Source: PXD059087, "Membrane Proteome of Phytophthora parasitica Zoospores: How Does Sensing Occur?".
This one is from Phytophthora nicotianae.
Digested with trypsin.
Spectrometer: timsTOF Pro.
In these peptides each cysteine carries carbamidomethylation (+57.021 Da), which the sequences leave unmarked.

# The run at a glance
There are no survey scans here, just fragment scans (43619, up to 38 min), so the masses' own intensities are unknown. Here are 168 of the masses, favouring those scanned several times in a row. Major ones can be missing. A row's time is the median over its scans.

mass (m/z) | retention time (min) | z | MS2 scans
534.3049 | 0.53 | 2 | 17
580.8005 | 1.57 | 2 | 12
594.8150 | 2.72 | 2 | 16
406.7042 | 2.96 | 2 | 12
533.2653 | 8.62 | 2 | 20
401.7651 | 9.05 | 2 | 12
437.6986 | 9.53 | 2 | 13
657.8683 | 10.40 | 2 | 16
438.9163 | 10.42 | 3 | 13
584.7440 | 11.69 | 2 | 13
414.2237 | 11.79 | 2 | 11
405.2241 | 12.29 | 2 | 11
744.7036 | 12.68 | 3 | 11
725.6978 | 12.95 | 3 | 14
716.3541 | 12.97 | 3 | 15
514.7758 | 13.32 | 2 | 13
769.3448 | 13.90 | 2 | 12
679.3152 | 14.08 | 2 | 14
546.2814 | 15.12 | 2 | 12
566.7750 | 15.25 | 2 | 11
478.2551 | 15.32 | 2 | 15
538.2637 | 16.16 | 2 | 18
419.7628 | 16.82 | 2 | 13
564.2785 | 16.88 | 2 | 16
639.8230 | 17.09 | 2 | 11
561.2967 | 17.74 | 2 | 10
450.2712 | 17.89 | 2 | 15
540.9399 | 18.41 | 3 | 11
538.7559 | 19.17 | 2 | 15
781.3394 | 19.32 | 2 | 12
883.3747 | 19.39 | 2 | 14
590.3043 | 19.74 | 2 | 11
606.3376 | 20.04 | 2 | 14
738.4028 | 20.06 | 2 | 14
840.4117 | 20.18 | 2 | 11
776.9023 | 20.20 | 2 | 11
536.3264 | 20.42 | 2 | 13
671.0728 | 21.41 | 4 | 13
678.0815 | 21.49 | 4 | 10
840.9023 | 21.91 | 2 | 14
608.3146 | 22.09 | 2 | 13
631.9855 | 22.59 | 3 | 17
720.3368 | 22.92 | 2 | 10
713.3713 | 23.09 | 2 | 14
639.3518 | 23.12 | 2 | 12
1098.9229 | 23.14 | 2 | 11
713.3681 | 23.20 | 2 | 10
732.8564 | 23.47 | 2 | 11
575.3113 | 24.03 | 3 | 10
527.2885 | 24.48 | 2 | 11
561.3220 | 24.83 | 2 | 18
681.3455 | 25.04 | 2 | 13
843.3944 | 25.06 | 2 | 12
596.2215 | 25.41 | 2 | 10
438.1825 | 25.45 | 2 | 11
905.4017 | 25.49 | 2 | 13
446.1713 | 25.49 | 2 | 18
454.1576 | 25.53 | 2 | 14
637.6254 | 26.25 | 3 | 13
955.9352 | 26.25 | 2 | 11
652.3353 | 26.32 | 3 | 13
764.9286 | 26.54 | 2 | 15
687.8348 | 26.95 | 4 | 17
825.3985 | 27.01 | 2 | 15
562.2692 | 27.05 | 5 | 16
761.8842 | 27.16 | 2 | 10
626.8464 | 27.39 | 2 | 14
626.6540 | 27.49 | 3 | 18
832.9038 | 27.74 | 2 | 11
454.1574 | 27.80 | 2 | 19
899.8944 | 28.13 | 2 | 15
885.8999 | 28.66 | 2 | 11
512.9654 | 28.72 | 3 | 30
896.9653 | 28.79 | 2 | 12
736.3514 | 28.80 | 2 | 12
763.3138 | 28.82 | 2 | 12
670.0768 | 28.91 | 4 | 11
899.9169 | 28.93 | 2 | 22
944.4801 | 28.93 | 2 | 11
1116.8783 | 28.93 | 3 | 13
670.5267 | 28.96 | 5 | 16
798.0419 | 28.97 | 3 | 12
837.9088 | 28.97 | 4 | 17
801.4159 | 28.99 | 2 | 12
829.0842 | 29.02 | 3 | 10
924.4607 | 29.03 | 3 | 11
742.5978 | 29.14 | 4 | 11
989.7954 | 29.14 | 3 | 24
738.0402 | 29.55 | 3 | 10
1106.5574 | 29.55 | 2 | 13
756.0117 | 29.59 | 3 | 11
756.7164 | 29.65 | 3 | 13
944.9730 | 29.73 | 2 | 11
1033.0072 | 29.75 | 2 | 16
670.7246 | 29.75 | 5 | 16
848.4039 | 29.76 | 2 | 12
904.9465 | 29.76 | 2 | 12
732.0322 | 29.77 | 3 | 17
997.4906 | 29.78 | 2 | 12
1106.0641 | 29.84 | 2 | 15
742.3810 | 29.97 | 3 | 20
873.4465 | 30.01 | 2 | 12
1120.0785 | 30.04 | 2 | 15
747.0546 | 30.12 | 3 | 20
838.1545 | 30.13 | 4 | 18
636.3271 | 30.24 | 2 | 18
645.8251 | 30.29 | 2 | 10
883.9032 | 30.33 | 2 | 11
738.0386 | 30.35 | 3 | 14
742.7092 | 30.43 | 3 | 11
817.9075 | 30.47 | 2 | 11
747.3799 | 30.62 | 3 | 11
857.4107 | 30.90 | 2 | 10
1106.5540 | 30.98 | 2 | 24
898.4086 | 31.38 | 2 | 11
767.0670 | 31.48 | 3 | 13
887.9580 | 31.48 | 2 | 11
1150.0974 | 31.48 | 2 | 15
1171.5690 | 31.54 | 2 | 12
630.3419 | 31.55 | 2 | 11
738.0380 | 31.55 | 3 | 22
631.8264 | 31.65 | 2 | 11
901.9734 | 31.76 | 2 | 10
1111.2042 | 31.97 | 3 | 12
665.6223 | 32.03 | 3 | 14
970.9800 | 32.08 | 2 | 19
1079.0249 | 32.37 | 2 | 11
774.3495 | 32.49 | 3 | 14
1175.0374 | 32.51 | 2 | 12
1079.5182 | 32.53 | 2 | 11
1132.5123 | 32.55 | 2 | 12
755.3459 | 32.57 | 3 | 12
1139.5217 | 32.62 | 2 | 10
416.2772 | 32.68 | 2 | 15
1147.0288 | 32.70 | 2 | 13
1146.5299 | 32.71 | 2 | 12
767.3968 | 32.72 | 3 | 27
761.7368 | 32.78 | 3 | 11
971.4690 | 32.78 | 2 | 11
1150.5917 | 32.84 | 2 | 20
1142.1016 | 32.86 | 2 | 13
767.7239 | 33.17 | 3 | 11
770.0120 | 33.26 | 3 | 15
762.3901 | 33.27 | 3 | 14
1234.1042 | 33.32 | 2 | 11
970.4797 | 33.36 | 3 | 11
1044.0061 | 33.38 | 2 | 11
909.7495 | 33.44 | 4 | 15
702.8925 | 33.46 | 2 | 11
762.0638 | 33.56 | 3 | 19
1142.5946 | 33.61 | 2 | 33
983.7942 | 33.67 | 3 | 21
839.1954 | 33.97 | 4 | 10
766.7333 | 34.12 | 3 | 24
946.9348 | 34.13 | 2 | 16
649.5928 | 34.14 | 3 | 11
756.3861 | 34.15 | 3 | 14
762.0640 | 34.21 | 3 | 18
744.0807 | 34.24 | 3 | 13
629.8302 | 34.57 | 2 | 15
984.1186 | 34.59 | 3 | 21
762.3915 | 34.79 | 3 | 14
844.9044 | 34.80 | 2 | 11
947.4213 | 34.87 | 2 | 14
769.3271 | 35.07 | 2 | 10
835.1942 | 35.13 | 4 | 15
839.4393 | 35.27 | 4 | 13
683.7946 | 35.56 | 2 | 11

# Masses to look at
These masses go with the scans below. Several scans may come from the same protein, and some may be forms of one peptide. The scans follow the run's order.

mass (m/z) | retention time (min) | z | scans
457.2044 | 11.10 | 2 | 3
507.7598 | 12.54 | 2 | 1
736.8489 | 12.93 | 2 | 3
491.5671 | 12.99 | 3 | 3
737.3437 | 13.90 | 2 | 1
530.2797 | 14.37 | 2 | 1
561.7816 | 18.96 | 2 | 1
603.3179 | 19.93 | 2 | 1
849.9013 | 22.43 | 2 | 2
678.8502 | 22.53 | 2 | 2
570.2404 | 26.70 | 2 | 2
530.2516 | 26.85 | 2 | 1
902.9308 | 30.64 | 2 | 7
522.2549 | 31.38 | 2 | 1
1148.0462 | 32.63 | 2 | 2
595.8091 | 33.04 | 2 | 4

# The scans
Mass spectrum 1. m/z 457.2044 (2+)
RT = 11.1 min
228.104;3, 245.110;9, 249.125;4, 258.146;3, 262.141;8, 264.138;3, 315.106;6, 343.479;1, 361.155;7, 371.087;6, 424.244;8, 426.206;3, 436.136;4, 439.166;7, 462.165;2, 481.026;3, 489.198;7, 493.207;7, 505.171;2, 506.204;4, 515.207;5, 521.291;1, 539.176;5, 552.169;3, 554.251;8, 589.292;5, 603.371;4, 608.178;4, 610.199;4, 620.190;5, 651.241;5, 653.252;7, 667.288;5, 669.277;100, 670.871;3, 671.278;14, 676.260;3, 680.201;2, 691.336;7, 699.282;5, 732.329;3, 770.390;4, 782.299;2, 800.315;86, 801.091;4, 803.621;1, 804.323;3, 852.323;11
Annotated peaks: y2-NH3 245.110; y2 262.141; b4 489.198; y4 554.251; y5 669.277; y6-H2O 782.299; y6 800.315
ID: LMDEYDK
Estimated confidence: confident, 99%
Source protein: Synaptobrevin protein (AM587_10014908, W2HFU5)

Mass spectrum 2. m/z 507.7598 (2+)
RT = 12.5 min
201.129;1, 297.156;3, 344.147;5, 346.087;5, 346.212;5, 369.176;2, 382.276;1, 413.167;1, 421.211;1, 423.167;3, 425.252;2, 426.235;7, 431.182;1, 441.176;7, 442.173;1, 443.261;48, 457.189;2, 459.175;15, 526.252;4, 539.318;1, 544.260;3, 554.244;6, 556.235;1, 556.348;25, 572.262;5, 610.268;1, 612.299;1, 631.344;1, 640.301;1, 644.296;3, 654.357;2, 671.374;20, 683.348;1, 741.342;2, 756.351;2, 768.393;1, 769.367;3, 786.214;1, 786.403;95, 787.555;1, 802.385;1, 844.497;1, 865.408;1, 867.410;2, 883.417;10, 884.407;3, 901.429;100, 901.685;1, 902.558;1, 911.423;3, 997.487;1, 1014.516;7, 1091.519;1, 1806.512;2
Annotated peaks: int(PAQ) 297.156; b3 344.147; int(DDD) 346.087; y3 346.212; y4-H2O 425.252; y4-NH3 426.235; a4 431.182; y4 443.261; b4 459.175; y5-NH3 539.318; a5 544.260; b5-H2O 554.244; y5 556.348; b5 572.262; y6 671.374; y7-H2O 768.393; y7 786.403; y8-H2O 883.417; y8-NH3 884.407; y8 901.429; prec 1014.516
ID: LDDDLPAQK
Estimated confidence: confident, 99%
Source protein: Uncharacterized protein (L914_05977, W2JAR3)

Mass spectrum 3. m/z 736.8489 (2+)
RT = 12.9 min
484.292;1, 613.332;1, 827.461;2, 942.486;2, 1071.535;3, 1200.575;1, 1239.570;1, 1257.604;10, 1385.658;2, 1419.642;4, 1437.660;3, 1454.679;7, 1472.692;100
Annotated peaks: y4 484.292; y5 613.332; y7 827.461; y8 942.486; y9 1071.535; y10 1200.575; b11 1239.570; y11 1257.604; y12 1385.658; prec 1472.692
ID: SQGEEDTLEHLSK
Estimated confidence: confident, 99%
Source protein: Uncharacterized protein (L914_05977, W2JAR3)

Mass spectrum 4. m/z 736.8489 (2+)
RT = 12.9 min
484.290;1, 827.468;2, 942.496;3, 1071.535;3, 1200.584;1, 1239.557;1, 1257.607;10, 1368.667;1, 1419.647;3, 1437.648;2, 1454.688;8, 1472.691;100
Same precursor as scan 3 and at about the same time. Recurring here: scan 3's b11, y4, y7, y8, y9, y10 and y11.
Annotated peaks: y4 484.290; y7 827.468; y8 942.496; y9 1071.535; y10 1200.584; b11 1239.557; y11 1257.607; prec 1472.691
ID: SQGEEDTLEHLSK
Estimated confidence: confident, 99%
Source protein: Uncharacterized protein (L914_05977, W2JAR3)

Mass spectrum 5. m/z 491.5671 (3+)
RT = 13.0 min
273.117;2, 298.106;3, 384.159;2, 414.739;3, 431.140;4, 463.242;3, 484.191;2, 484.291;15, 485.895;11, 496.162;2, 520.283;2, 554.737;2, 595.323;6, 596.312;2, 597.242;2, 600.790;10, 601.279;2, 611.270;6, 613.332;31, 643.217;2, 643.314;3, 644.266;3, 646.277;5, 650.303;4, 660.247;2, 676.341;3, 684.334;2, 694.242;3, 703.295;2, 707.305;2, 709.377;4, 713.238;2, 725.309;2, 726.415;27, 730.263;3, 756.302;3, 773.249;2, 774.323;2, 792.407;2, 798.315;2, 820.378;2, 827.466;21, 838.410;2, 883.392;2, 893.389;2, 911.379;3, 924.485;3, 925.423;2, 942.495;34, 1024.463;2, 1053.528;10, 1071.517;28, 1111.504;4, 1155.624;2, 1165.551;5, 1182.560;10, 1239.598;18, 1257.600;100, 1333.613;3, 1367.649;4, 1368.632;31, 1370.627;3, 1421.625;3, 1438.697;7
The same neutral mass as scan 3, at another charge and at about the same time. The peaks in common include that scan's y4, y5, y7, y8, y9 and y11.
Annotated peaks: b3 273.117; b4-H2O 384.159; int(GEED) 431.140; y8-NH3++ 463.242; y4 484.291; prec-NH3+++ 485.895; b10-H2O++ 554.737; y5-H2O 595.323; y5-NH3 596.312; y10++ 600.790; b11-H2O++ 611.270; y5 613.332; y12-H2O++ 684.334; y6-NH3 709.377; y6 726.415; b7-NH3 730.263; y7 827.466; y8-H2O 924.485; y8 942.495; y9-H2O 1053.528; y9 1071.517; y10-H2O 1182.560; y11-H2O 1239.598; y11 1257.600; y12-H2O 1367.649; y12-NH3 1368.632
ID: SQGEEDTLEHLSK
Estimated confidence: confident, 99%
Source protein: Uncharacterized protein (L914_05977, W2JAR3)

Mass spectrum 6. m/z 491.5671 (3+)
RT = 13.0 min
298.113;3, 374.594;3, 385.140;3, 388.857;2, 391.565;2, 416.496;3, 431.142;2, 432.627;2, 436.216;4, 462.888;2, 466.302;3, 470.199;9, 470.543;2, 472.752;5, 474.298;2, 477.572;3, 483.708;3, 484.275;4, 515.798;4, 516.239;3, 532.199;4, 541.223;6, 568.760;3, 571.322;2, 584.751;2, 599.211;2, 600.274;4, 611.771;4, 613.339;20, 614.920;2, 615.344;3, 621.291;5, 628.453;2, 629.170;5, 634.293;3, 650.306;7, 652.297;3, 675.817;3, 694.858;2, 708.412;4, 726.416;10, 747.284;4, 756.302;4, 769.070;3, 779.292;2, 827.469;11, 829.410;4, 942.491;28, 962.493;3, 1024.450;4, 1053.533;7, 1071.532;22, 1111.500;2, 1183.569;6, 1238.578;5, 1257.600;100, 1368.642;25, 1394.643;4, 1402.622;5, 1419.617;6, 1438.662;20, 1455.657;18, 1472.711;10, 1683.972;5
The same precursor as scan 5 and at about the same time. Shared peaks include that scan's y5, y6, y7, y8, y9 and y11.
Annotated peaks: b4-NH3 385.140; int(GEED) 431.142; b11-NH3++ 611.771; y5 613.339; y6-H2O 708.412; y6 726.416; b7 747.284; y7 827.469; y8 942.491; y9-H2O 1053.533; y9 1071.532; y10-NH3 1183.569; y11 1257.600; y12-NH3 1368.642
ID: SQGEEDTLEHLSK
Estimated confidence: confident, 99%
Source protein: Uncharacterized protein (L914_05977, W2JAR3)

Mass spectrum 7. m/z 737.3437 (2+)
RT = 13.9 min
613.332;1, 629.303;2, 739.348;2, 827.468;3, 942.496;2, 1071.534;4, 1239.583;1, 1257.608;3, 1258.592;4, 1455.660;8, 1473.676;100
Relative to scan 3, the neutral mass is about 0.99 Da heavier. The peaks in common include scan 3's y5, y7, y8, y9 and y11.
Annotated peaks: y5 613.332; y11++ 629.303; y7 827.468; y8 942.496; y9 1071.534; y11-H2O 1239.583; y11 1257.608; prec 1473.676
ID: SQ(+0.98)GEEDTLEHLSK
Estimated confidence: tentative, 50%
Other candidates: SQGEEDTLEHLSK at M+1 - doubtful, 35%
A deamidated peptide is hard to tell from a heavier isotope of the unmodified one.
Source protein: Uncharacterized protein (L914_05977, W2JAR3)

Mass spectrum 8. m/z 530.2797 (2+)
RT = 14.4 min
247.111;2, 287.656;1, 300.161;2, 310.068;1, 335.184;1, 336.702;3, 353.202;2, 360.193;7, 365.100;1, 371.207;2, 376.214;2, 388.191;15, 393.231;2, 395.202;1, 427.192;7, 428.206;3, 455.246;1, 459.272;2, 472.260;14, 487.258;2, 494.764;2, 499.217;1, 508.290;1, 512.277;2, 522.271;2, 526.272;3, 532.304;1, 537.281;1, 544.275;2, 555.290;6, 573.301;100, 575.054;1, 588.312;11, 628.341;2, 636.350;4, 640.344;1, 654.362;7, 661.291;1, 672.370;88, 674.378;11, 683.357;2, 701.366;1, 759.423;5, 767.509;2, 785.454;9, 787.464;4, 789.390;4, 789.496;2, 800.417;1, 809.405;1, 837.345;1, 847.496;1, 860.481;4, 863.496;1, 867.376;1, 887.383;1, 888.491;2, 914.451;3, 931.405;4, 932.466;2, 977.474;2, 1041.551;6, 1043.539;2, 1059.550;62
Annotated peaks: a2 247.111; y3-H2O 353.202; a3 360.193; y3 371.207; b3 388.191; y7++ 393.231; y4 472.260; b4 487.258; y5-H2O 555.290; y5 573.301; b5 588.312; y6-H2O 654.362; y6 672.370; y7 785.454; prec 1059.550
ID: (-17.03)-QYIVTTHSK
Estimated confidence: confident, 99%
Source protein: Uncharacterized protein (L914_05977, W2JAR3)

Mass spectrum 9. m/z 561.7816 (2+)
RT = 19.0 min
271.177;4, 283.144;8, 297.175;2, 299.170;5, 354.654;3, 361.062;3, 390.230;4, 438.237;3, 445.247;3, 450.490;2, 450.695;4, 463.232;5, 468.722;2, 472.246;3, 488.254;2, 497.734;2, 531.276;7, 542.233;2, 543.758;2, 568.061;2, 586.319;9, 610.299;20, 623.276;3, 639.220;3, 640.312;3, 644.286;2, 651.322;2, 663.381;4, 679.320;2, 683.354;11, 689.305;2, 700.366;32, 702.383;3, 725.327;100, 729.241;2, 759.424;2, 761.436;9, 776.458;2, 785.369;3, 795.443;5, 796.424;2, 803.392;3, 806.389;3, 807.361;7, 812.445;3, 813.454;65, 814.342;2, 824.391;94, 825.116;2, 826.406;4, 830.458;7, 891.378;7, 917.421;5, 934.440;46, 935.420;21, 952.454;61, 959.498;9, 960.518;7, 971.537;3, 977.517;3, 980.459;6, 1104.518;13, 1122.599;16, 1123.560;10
Annotated peaks: a3 271.177; b3 299.170; y6-NH3++ 354.654; y4 463.232; y5 610.299; y6 725.327; y7-H2O 806.389; y7-NH3 807.361; y7 824.391; y8-H2O 934.440; y8-NH3 935.420; y8 952.454
ID: GIQVDFNSSR
Estimated confidence: confident, 99%
Source protein: Uncharacterized protein (AM587_10010016, A0A0W8C3D3)

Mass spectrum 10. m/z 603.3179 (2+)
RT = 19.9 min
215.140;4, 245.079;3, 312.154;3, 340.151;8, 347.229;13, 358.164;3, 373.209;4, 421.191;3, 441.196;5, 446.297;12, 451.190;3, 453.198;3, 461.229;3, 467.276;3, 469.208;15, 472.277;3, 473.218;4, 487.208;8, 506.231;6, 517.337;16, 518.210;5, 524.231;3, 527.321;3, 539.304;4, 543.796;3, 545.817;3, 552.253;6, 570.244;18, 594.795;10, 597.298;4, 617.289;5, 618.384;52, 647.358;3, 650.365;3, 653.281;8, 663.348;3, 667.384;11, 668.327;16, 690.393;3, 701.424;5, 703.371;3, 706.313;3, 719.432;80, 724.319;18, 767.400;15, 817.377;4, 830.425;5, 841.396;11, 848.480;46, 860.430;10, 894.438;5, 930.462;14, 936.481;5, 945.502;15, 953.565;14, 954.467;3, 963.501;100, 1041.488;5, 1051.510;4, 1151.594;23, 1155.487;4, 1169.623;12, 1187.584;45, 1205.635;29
Annotated peaks: a2 215.140; int(DE) 245.079; b3-H2O 340.151; y3 347.229; b3 358.164; int(TTAV) 373.209; y4 446.297; b4 487.208; y5 517.337; b5-H2O 570.244; prec-NH3++ 594.795; y6 618.384; y7-H2O 701.424; y7 719.432; b8-H2O 841.396; y8 848.480; y9-H2O 945.502; b9-H2O 954.467; y9 963.501; prec 1205.635
ID: ELDETTAVLSK
Estimated confidence: confident, 99%
Source protein: Synaptobrevin protein (AM587_10014908, W2HFU5)

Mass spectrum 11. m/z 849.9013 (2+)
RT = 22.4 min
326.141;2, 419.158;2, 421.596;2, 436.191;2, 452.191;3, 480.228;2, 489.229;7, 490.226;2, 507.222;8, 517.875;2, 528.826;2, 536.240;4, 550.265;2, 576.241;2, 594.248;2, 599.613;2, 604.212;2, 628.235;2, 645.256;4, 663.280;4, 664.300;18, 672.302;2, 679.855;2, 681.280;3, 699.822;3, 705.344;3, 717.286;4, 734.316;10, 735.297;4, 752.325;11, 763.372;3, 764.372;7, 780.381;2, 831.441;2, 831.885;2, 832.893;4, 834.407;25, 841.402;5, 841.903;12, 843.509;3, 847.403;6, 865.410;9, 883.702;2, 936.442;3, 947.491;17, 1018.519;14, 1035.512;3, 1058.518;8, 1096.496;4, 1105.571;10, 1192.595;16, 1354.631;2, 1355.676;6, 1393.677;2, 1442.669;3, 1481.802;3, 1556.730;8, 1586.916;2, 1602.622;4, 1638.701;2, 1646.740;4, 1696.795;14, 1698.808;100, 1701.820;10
Annotated peaks: b5 507.222; y4 536.240; b6-H2O 576.241; b6 594.248; b7-H2O 663.280; y5 664.300; b7 681.280; b8-H2O 734.316; b8-NH3 735.297; b8 752.325; y6 763.372; y7 834.407; prec-NH3++ 841.402; b9-H2O 847.403; b9 865.410; b10 936.442; y8 947.491; y9 1018.519; b11 1035.512; y10 1105.571; y11 1192.595; y12 1355.676; y13 1442.669; y14 1556.730; prec 1698.808
ID: AANSYSSAIAVQEEMK
Estimated confidence: confident, 99%
Source protein: Uncharacterized protein (L914_05977, W2JAR3)

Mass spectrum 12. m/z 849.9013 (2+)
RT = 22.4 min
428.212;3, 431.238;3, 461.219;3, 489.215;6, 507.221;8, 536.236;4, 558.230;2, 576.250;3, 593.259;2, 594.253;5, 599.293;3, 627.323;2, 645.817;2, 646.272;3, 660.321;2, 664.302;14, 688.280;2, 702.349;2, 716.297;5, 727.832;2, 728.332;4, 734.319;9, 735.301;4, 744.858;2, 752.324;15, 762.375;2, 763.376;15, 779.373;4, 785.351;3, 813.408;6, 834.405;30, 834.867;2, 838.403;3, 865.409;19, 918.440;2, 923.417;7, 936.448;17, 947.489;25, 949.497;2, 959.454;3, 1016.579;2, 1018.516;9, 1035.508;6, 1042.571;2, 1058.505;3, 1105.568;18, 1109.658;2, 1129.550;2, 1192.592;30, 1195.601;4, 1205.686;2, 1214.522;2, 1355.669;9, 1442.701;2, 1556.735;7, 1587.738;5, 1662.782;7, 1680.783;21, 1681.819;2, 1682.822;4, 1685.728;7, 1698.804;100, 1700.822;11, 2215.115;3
The same precursor as scan 11 and at about the same time. Shared peaks include that scan's y6, y7, y8, y9, y10, y11, y12 and y14.
Annotated peaks: b5-H2O 489.215; b5 507.221; y4 536.236; b6-H2O 576.250; b6 594.253; y5 664.302; b8-H2O 734.319; b8-NH3 735.301; b8 752.324; y6 763.376; y7 834.405; b9 865.409; b10-H2O 918.440; b10 936.448; y8 947.489; y9 1018.516; b11 1035.508; y10 1105.568; y11 1192.592; y12 1355.669; y13 1442.701; y14 1556.735; prec 1698.804
ID: AANSYSSAIAVQEEMK
Estimated confidence: confident, 99%
Source protein: Uncharacterized protein (L914_05977, W2JAR3)

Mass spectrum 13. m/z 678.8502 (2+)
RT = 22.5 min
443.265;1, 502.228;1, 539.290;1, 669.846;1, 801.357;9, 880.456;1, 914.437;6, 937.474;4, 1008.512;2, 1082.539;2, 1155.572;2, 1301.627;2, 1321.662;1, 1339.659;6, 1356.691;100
Against scan 2, this peptide measures about 342.18 Da heavier. The peaks in common include scan 2's y4. Moved by the same mass: that scan's b4 to 801.357 (b6 here), b5 to 914.437 (b7 here).
Annotated peaks: y4 443.265; prec-H2O++ 669.846; b6 801.357; b7 914.437; b9 1082.539; prec 1356.691
ID: WRLDDDLPAQK
Estimated confidence: fairly confident, 90%
Source protein: Uncharacterized protein (L914_05977, W2JAR3)

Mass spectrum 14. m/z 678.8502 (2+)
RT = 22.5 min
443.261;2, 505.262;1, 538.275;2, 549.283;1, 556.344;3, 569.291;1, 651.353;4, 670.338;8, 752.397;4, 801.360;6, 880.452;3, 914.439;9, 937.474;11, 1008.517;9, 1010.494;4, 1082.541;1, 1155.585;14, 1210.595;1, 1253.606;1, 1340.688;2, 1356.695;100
Same precursor as scan 13 and at about the same time. The peaks in common include scan 13's b6, b7, b9 and y4.
Annotated peaks: y4 443.261; y5 556.344; prec-NH3++ 670.338; b6 801.360; b7 914.439; b9 1082.541; b10 1210.595; prec 1356.695
ID: WRLDDDLPAQK
Estimated confidence: fairly confident, 90%
Source protein: Uncharacterized protein (L914_05977, W2JAR3)

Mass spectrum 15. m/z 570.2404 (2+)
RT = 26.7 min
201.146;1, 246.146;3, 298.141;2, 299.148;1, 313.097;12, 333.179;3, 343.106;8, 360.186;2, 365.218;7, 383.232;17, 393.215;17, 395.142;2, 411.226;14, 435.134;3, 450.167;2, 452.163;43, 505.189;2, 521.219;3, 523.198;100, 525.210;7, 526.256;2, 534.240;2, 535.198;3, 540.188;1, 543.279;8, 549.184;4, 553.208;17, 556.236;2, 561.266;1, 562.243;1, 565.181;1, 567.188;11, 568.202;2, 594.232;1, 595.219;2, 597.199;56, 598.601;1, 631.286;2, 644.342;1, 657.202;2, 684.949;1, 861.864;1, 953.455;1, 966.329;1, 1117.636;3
Annotated peaks: no assignments
ID: unassigned

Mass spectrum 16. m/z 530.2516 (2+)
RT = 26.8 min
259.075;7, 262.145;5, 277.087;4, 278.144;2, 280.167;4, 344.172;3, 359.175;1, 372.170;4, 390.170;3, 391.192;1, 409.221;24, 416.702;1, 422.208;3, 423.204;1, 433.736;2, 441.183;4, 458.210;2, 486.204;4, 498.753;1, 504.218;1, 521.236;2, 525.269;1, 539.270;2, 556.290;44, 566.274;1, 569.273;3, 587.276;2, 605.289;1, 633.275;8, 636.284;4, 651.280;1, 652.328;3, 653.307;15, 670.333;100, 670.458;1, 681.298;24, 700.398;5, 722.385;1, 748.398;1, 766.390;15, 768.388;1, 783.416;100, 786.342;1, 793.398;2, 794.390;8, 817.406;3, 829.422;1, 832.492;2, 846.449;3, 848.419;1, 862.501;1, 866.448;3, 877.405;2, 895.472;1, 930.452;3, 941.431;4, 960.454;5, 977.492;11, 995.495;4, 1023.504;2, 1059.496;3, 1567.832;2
Annotated peaks: b2-H2O 259.075; b2 277.087; b3 390.170; y3 409.221; b4-H2O 486.204; b4 504.218; y4 556.290; b5-H2O 633.275; b5 651.280; y5-H2O 652.328; y5-NH3 653.307; y5 670.333; y6-NH3 766.390; y6 783.416; y7 930.452; prec 1059.496
ID: EM(+15.99)INFFSR
Estimated confidence: confident, 99%
Source protein: Synaptobrevin protein (AM587_10014908, W2HFU5)

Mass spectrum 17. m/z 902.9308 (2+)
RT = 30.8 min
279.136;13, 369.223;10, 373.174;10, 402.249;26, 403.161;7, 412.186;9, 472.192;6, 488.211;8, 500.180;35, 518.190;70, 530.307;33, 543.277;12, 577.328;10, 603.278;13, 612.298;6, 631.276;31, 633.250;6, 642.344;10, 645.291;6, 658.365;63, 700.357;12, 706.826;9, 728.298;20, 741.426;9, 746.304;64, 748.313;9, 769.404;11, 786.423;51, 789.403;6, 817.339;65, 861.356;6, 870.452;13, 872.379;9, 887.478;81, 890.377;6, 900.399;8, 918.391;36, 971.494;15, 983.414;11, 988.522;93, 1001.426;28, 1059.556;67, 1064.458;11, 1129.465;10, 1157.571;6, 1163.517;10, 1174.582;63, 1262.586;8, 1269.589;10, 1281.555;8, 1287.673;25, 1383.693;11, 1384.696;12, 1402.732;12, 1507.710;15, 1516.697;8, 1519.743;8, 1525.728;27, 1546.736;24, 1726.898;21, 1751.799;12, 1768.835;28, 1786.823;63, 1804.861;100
Annotated peaks: y3 369.223; b4 373.174; b5-H2O 412.186; b6 543.277; b7 642.344; b8 741.426; y6 789.403; y8 1064.458; y9 1163.517; y10 1262.586; y13 1519.743; prec 1804.861
ID: DGLSGIVVCDQEYPPR
Estimated confidence: fairly confident, 90%
Source protein: Synaptobrevin protein (AM587_10014908, W2HFU5)

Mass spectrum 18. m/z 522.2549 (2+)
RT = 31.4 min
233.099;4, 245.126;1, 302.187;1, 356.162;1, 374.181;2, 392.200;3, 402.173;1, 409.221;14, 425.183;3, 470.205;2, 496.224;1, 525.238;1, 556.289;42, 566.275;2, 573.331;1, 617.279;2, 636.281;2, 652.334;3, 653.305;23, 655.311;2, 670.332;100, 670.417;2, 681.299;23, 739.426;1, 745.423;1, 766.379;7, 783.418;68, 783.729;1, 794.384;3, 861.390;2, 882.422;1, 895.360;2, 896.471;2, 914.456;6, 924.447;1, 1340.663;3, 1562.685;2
Relative to scan 16, this peptide measures about 15.99 Da lighter. Recurring here: that scan's y3, y4, y5 and y6. Moved by the same mass: that scan's y7 to 914.456.
Annotated peaks: a2 233.099; y2-NH3 245.126; b3-H2O 356.162; y3 409.221; b4-H2O 470.205; int(NFFS) 496.224; y4 556.289; b5-H2O 617.279; y5-NH3 653.305; y5 670.332; y6 783.418; y7 914.456
ID: EMINFFSR
Estimated confidence: confident, 99%
Source protein: Synaptobrevin protein (AM587_10014908, W2HFU5)

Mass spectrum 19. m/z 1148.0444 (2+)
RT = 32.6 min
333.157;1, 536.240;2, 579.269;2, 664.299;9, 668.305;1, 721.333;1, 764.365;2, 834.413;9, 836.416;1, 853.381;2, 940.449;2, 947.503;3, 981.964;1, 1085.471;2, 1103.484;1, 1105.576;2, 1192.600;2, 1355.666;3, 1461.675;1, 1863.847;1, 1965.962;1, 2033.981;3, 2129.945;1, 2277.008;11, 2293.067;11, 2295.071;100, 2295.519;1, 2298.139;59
Compared with scan 11, this peptide measures about 596.29 Da heavier. Shared peaks include scan 11's y4, y5, y7, y8, y10, y11 and y12. Moved by the same mass: that scan's b5 to 1103.484 (b10 here), b9 to 1461.675 (b14 here).
Annotated peaks: b3 333.157; y4 536.240; b5-H2O 579.269; y5 664.299; b6 668.305; b7-H2O 721.333; y7 834.413; b8 853.381; y8 947.503; y18++ 981.964; b10-H2O 1085.471; b10 1103.484; y10 1105.576; y11 1192.600; y12 1355.666; b14 1461.675; y19 2033.981; prec 2295.071
ID: NFATYAANSYSSAIAVQEEMK
Estimated confidence: confident, 99%
Source protein: Uncharacterized protein (L914_05977, W2JAR3)

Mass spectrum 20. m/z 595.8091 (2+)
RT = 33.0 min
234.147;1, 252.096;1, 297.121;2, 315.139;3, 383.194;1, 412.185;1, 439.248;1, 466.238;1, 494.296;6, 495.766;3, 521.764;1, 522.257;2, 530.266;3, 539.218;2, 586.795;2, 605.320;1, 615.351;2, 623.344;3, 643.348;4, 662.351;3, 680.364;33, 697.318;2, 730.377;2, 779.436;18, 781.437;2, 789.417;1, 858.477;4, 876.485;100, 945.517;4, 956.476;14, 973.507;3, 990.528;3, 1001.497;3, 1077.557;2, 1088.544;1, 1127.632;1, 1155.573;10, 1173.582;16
Annotated peaks: y2 234.147; b3-H2O 297.121; int(PVGE) 383.194; b4 412.185; y4 494.296; y9++ 495.766; int(PVGEF) 530.266; prec-H2O++ 586.795; y5 623.344; int(PVGEFI) 643.348; y6-H2O 662.351; y6 680.364; b7 697.318; y7 779.436; y8-H2O 858.477; y8 876.485; y9-NH3 973.507; y9 990.528; y10 1077.557
ID: (+42.01)-ASNPVGEFISK
Estimated confidence: confident, 99%
Source protein: Uncharacterized protein (L914_05977, W2JAR3)

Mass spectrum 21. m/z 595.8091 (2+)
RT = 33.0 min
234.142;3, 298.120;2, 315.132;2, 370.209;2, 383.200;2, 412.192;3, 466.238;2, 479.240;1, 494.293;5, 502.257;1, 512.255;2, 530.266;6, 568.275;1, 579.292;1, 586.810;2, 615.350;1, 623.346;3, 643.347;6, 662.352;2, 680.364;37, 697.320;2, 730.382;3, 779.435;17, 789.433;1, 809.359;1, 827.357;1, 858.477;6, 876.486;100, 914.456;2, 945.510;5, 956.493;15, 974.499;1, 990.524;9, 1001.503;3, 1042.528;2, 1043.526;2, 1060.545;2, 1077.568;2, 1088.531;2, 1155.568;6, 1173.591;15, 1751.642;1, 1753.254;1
Same precursor as scan 20 and at about the same time. Recurring here: scan 20's y2, y4, y5, y6, y7, y8, y9 and y10.
Annotated peaks: y2 234.142; b3 315.132; y4 494.293; int(PVGEF) 530.266; b6 568.275; prec-H2O++ 586.810; y5 623.346; int(PVGEFI) 643.347; y6-H2O 662.352; y6 680.364; b7 697.320; y7 779.435; b8-NH3 827.357; y8-H2O 858.477; y8 876.486; y9 990.524; y10-NH3 1060.545; y10 1077.568
ID: (+42.01)-ASNPVGEFISK
Estimated confidence: confident, 99%
Source protein: Uncharacterized protein (L914_05977, W2JAR3)

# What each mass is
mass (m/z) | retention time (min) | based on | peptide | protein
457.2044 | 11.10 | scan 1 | LMDEYDK | Synaptobrevin protein (W2HFU5)
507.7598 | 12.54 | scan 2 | LDDDLPAQK | Uncharacterized protein (W2JAR3)
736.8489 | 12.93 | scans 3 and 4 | SQGEEDTLEHLSK | Uncharacterized protein (W2JAR3)
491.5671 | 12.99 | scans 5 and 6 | SQGEEDTLEHLSK | Uncharacterized protein (W2JAR3)
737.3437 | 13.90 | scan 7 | SQ(+0.98)GEEDTLEHLSK (uncertain) | Uncharacterized protein (W2JAR3)
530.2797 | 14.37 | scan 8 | (-17.03)-QYIVTTHSK | Uncharacterized protein (W2JAR3)
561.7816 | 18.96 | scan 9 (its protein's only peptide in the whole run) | GIQVDFNSSR | Uncharacterized protein (A0A0W8C3D3) (rests on one peptide)
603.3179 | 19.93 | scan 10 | ELDETTAVLSK | Synaptobrevin protein (W2HFU5)
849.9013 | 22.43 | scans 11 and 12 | AANSYSSAIAVQEEMK | Uncharacterized protein (W2JAR3)
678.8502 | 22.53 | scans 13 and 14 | WRLDDDLPAQK | Uncharacterized protein (W2JAR3)
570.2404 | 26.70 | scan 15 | unknown | -
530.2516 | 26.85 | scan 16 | EM(+15.99)INFFSR | Synaptobrevin protein (W2HFU5)
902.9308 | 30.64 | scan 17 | DGLSGIVVCDQEYPPR | Synaptobrevin protein (W2HFU5)
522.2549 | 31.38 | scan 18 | EMINFFSR | Synaptobrevin protein (W2HFU5)
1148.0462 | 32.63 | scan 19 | NFATYAANSYSSAIAVQEEMK | Uncharacterized protein (W2JAR3)
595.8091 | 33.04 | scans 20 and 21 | (+42.01)-ASNPVGEFISK | Uncharacterized protein (W2JAR3)

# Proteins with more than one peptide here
- Scans 1, 10, 16, 17 and 18: 4 peptides of Synaptobrevin protein (AM587_10014908, W2HFU5). These scans cover residues 40-47, 75-90, 99-105 and 146-156 of its 199 residues.
- Scans 2, 3, 4, 5, 6, 7, 8, 11, 12, 13, 14, 19, 20 and 21: 7 peptides of Uncharacterized protein (L914_05977, W2JAR3). These scans cover residues 27-37, 43-55, 62-72, 94-102 and 105-125 of its 129 residues.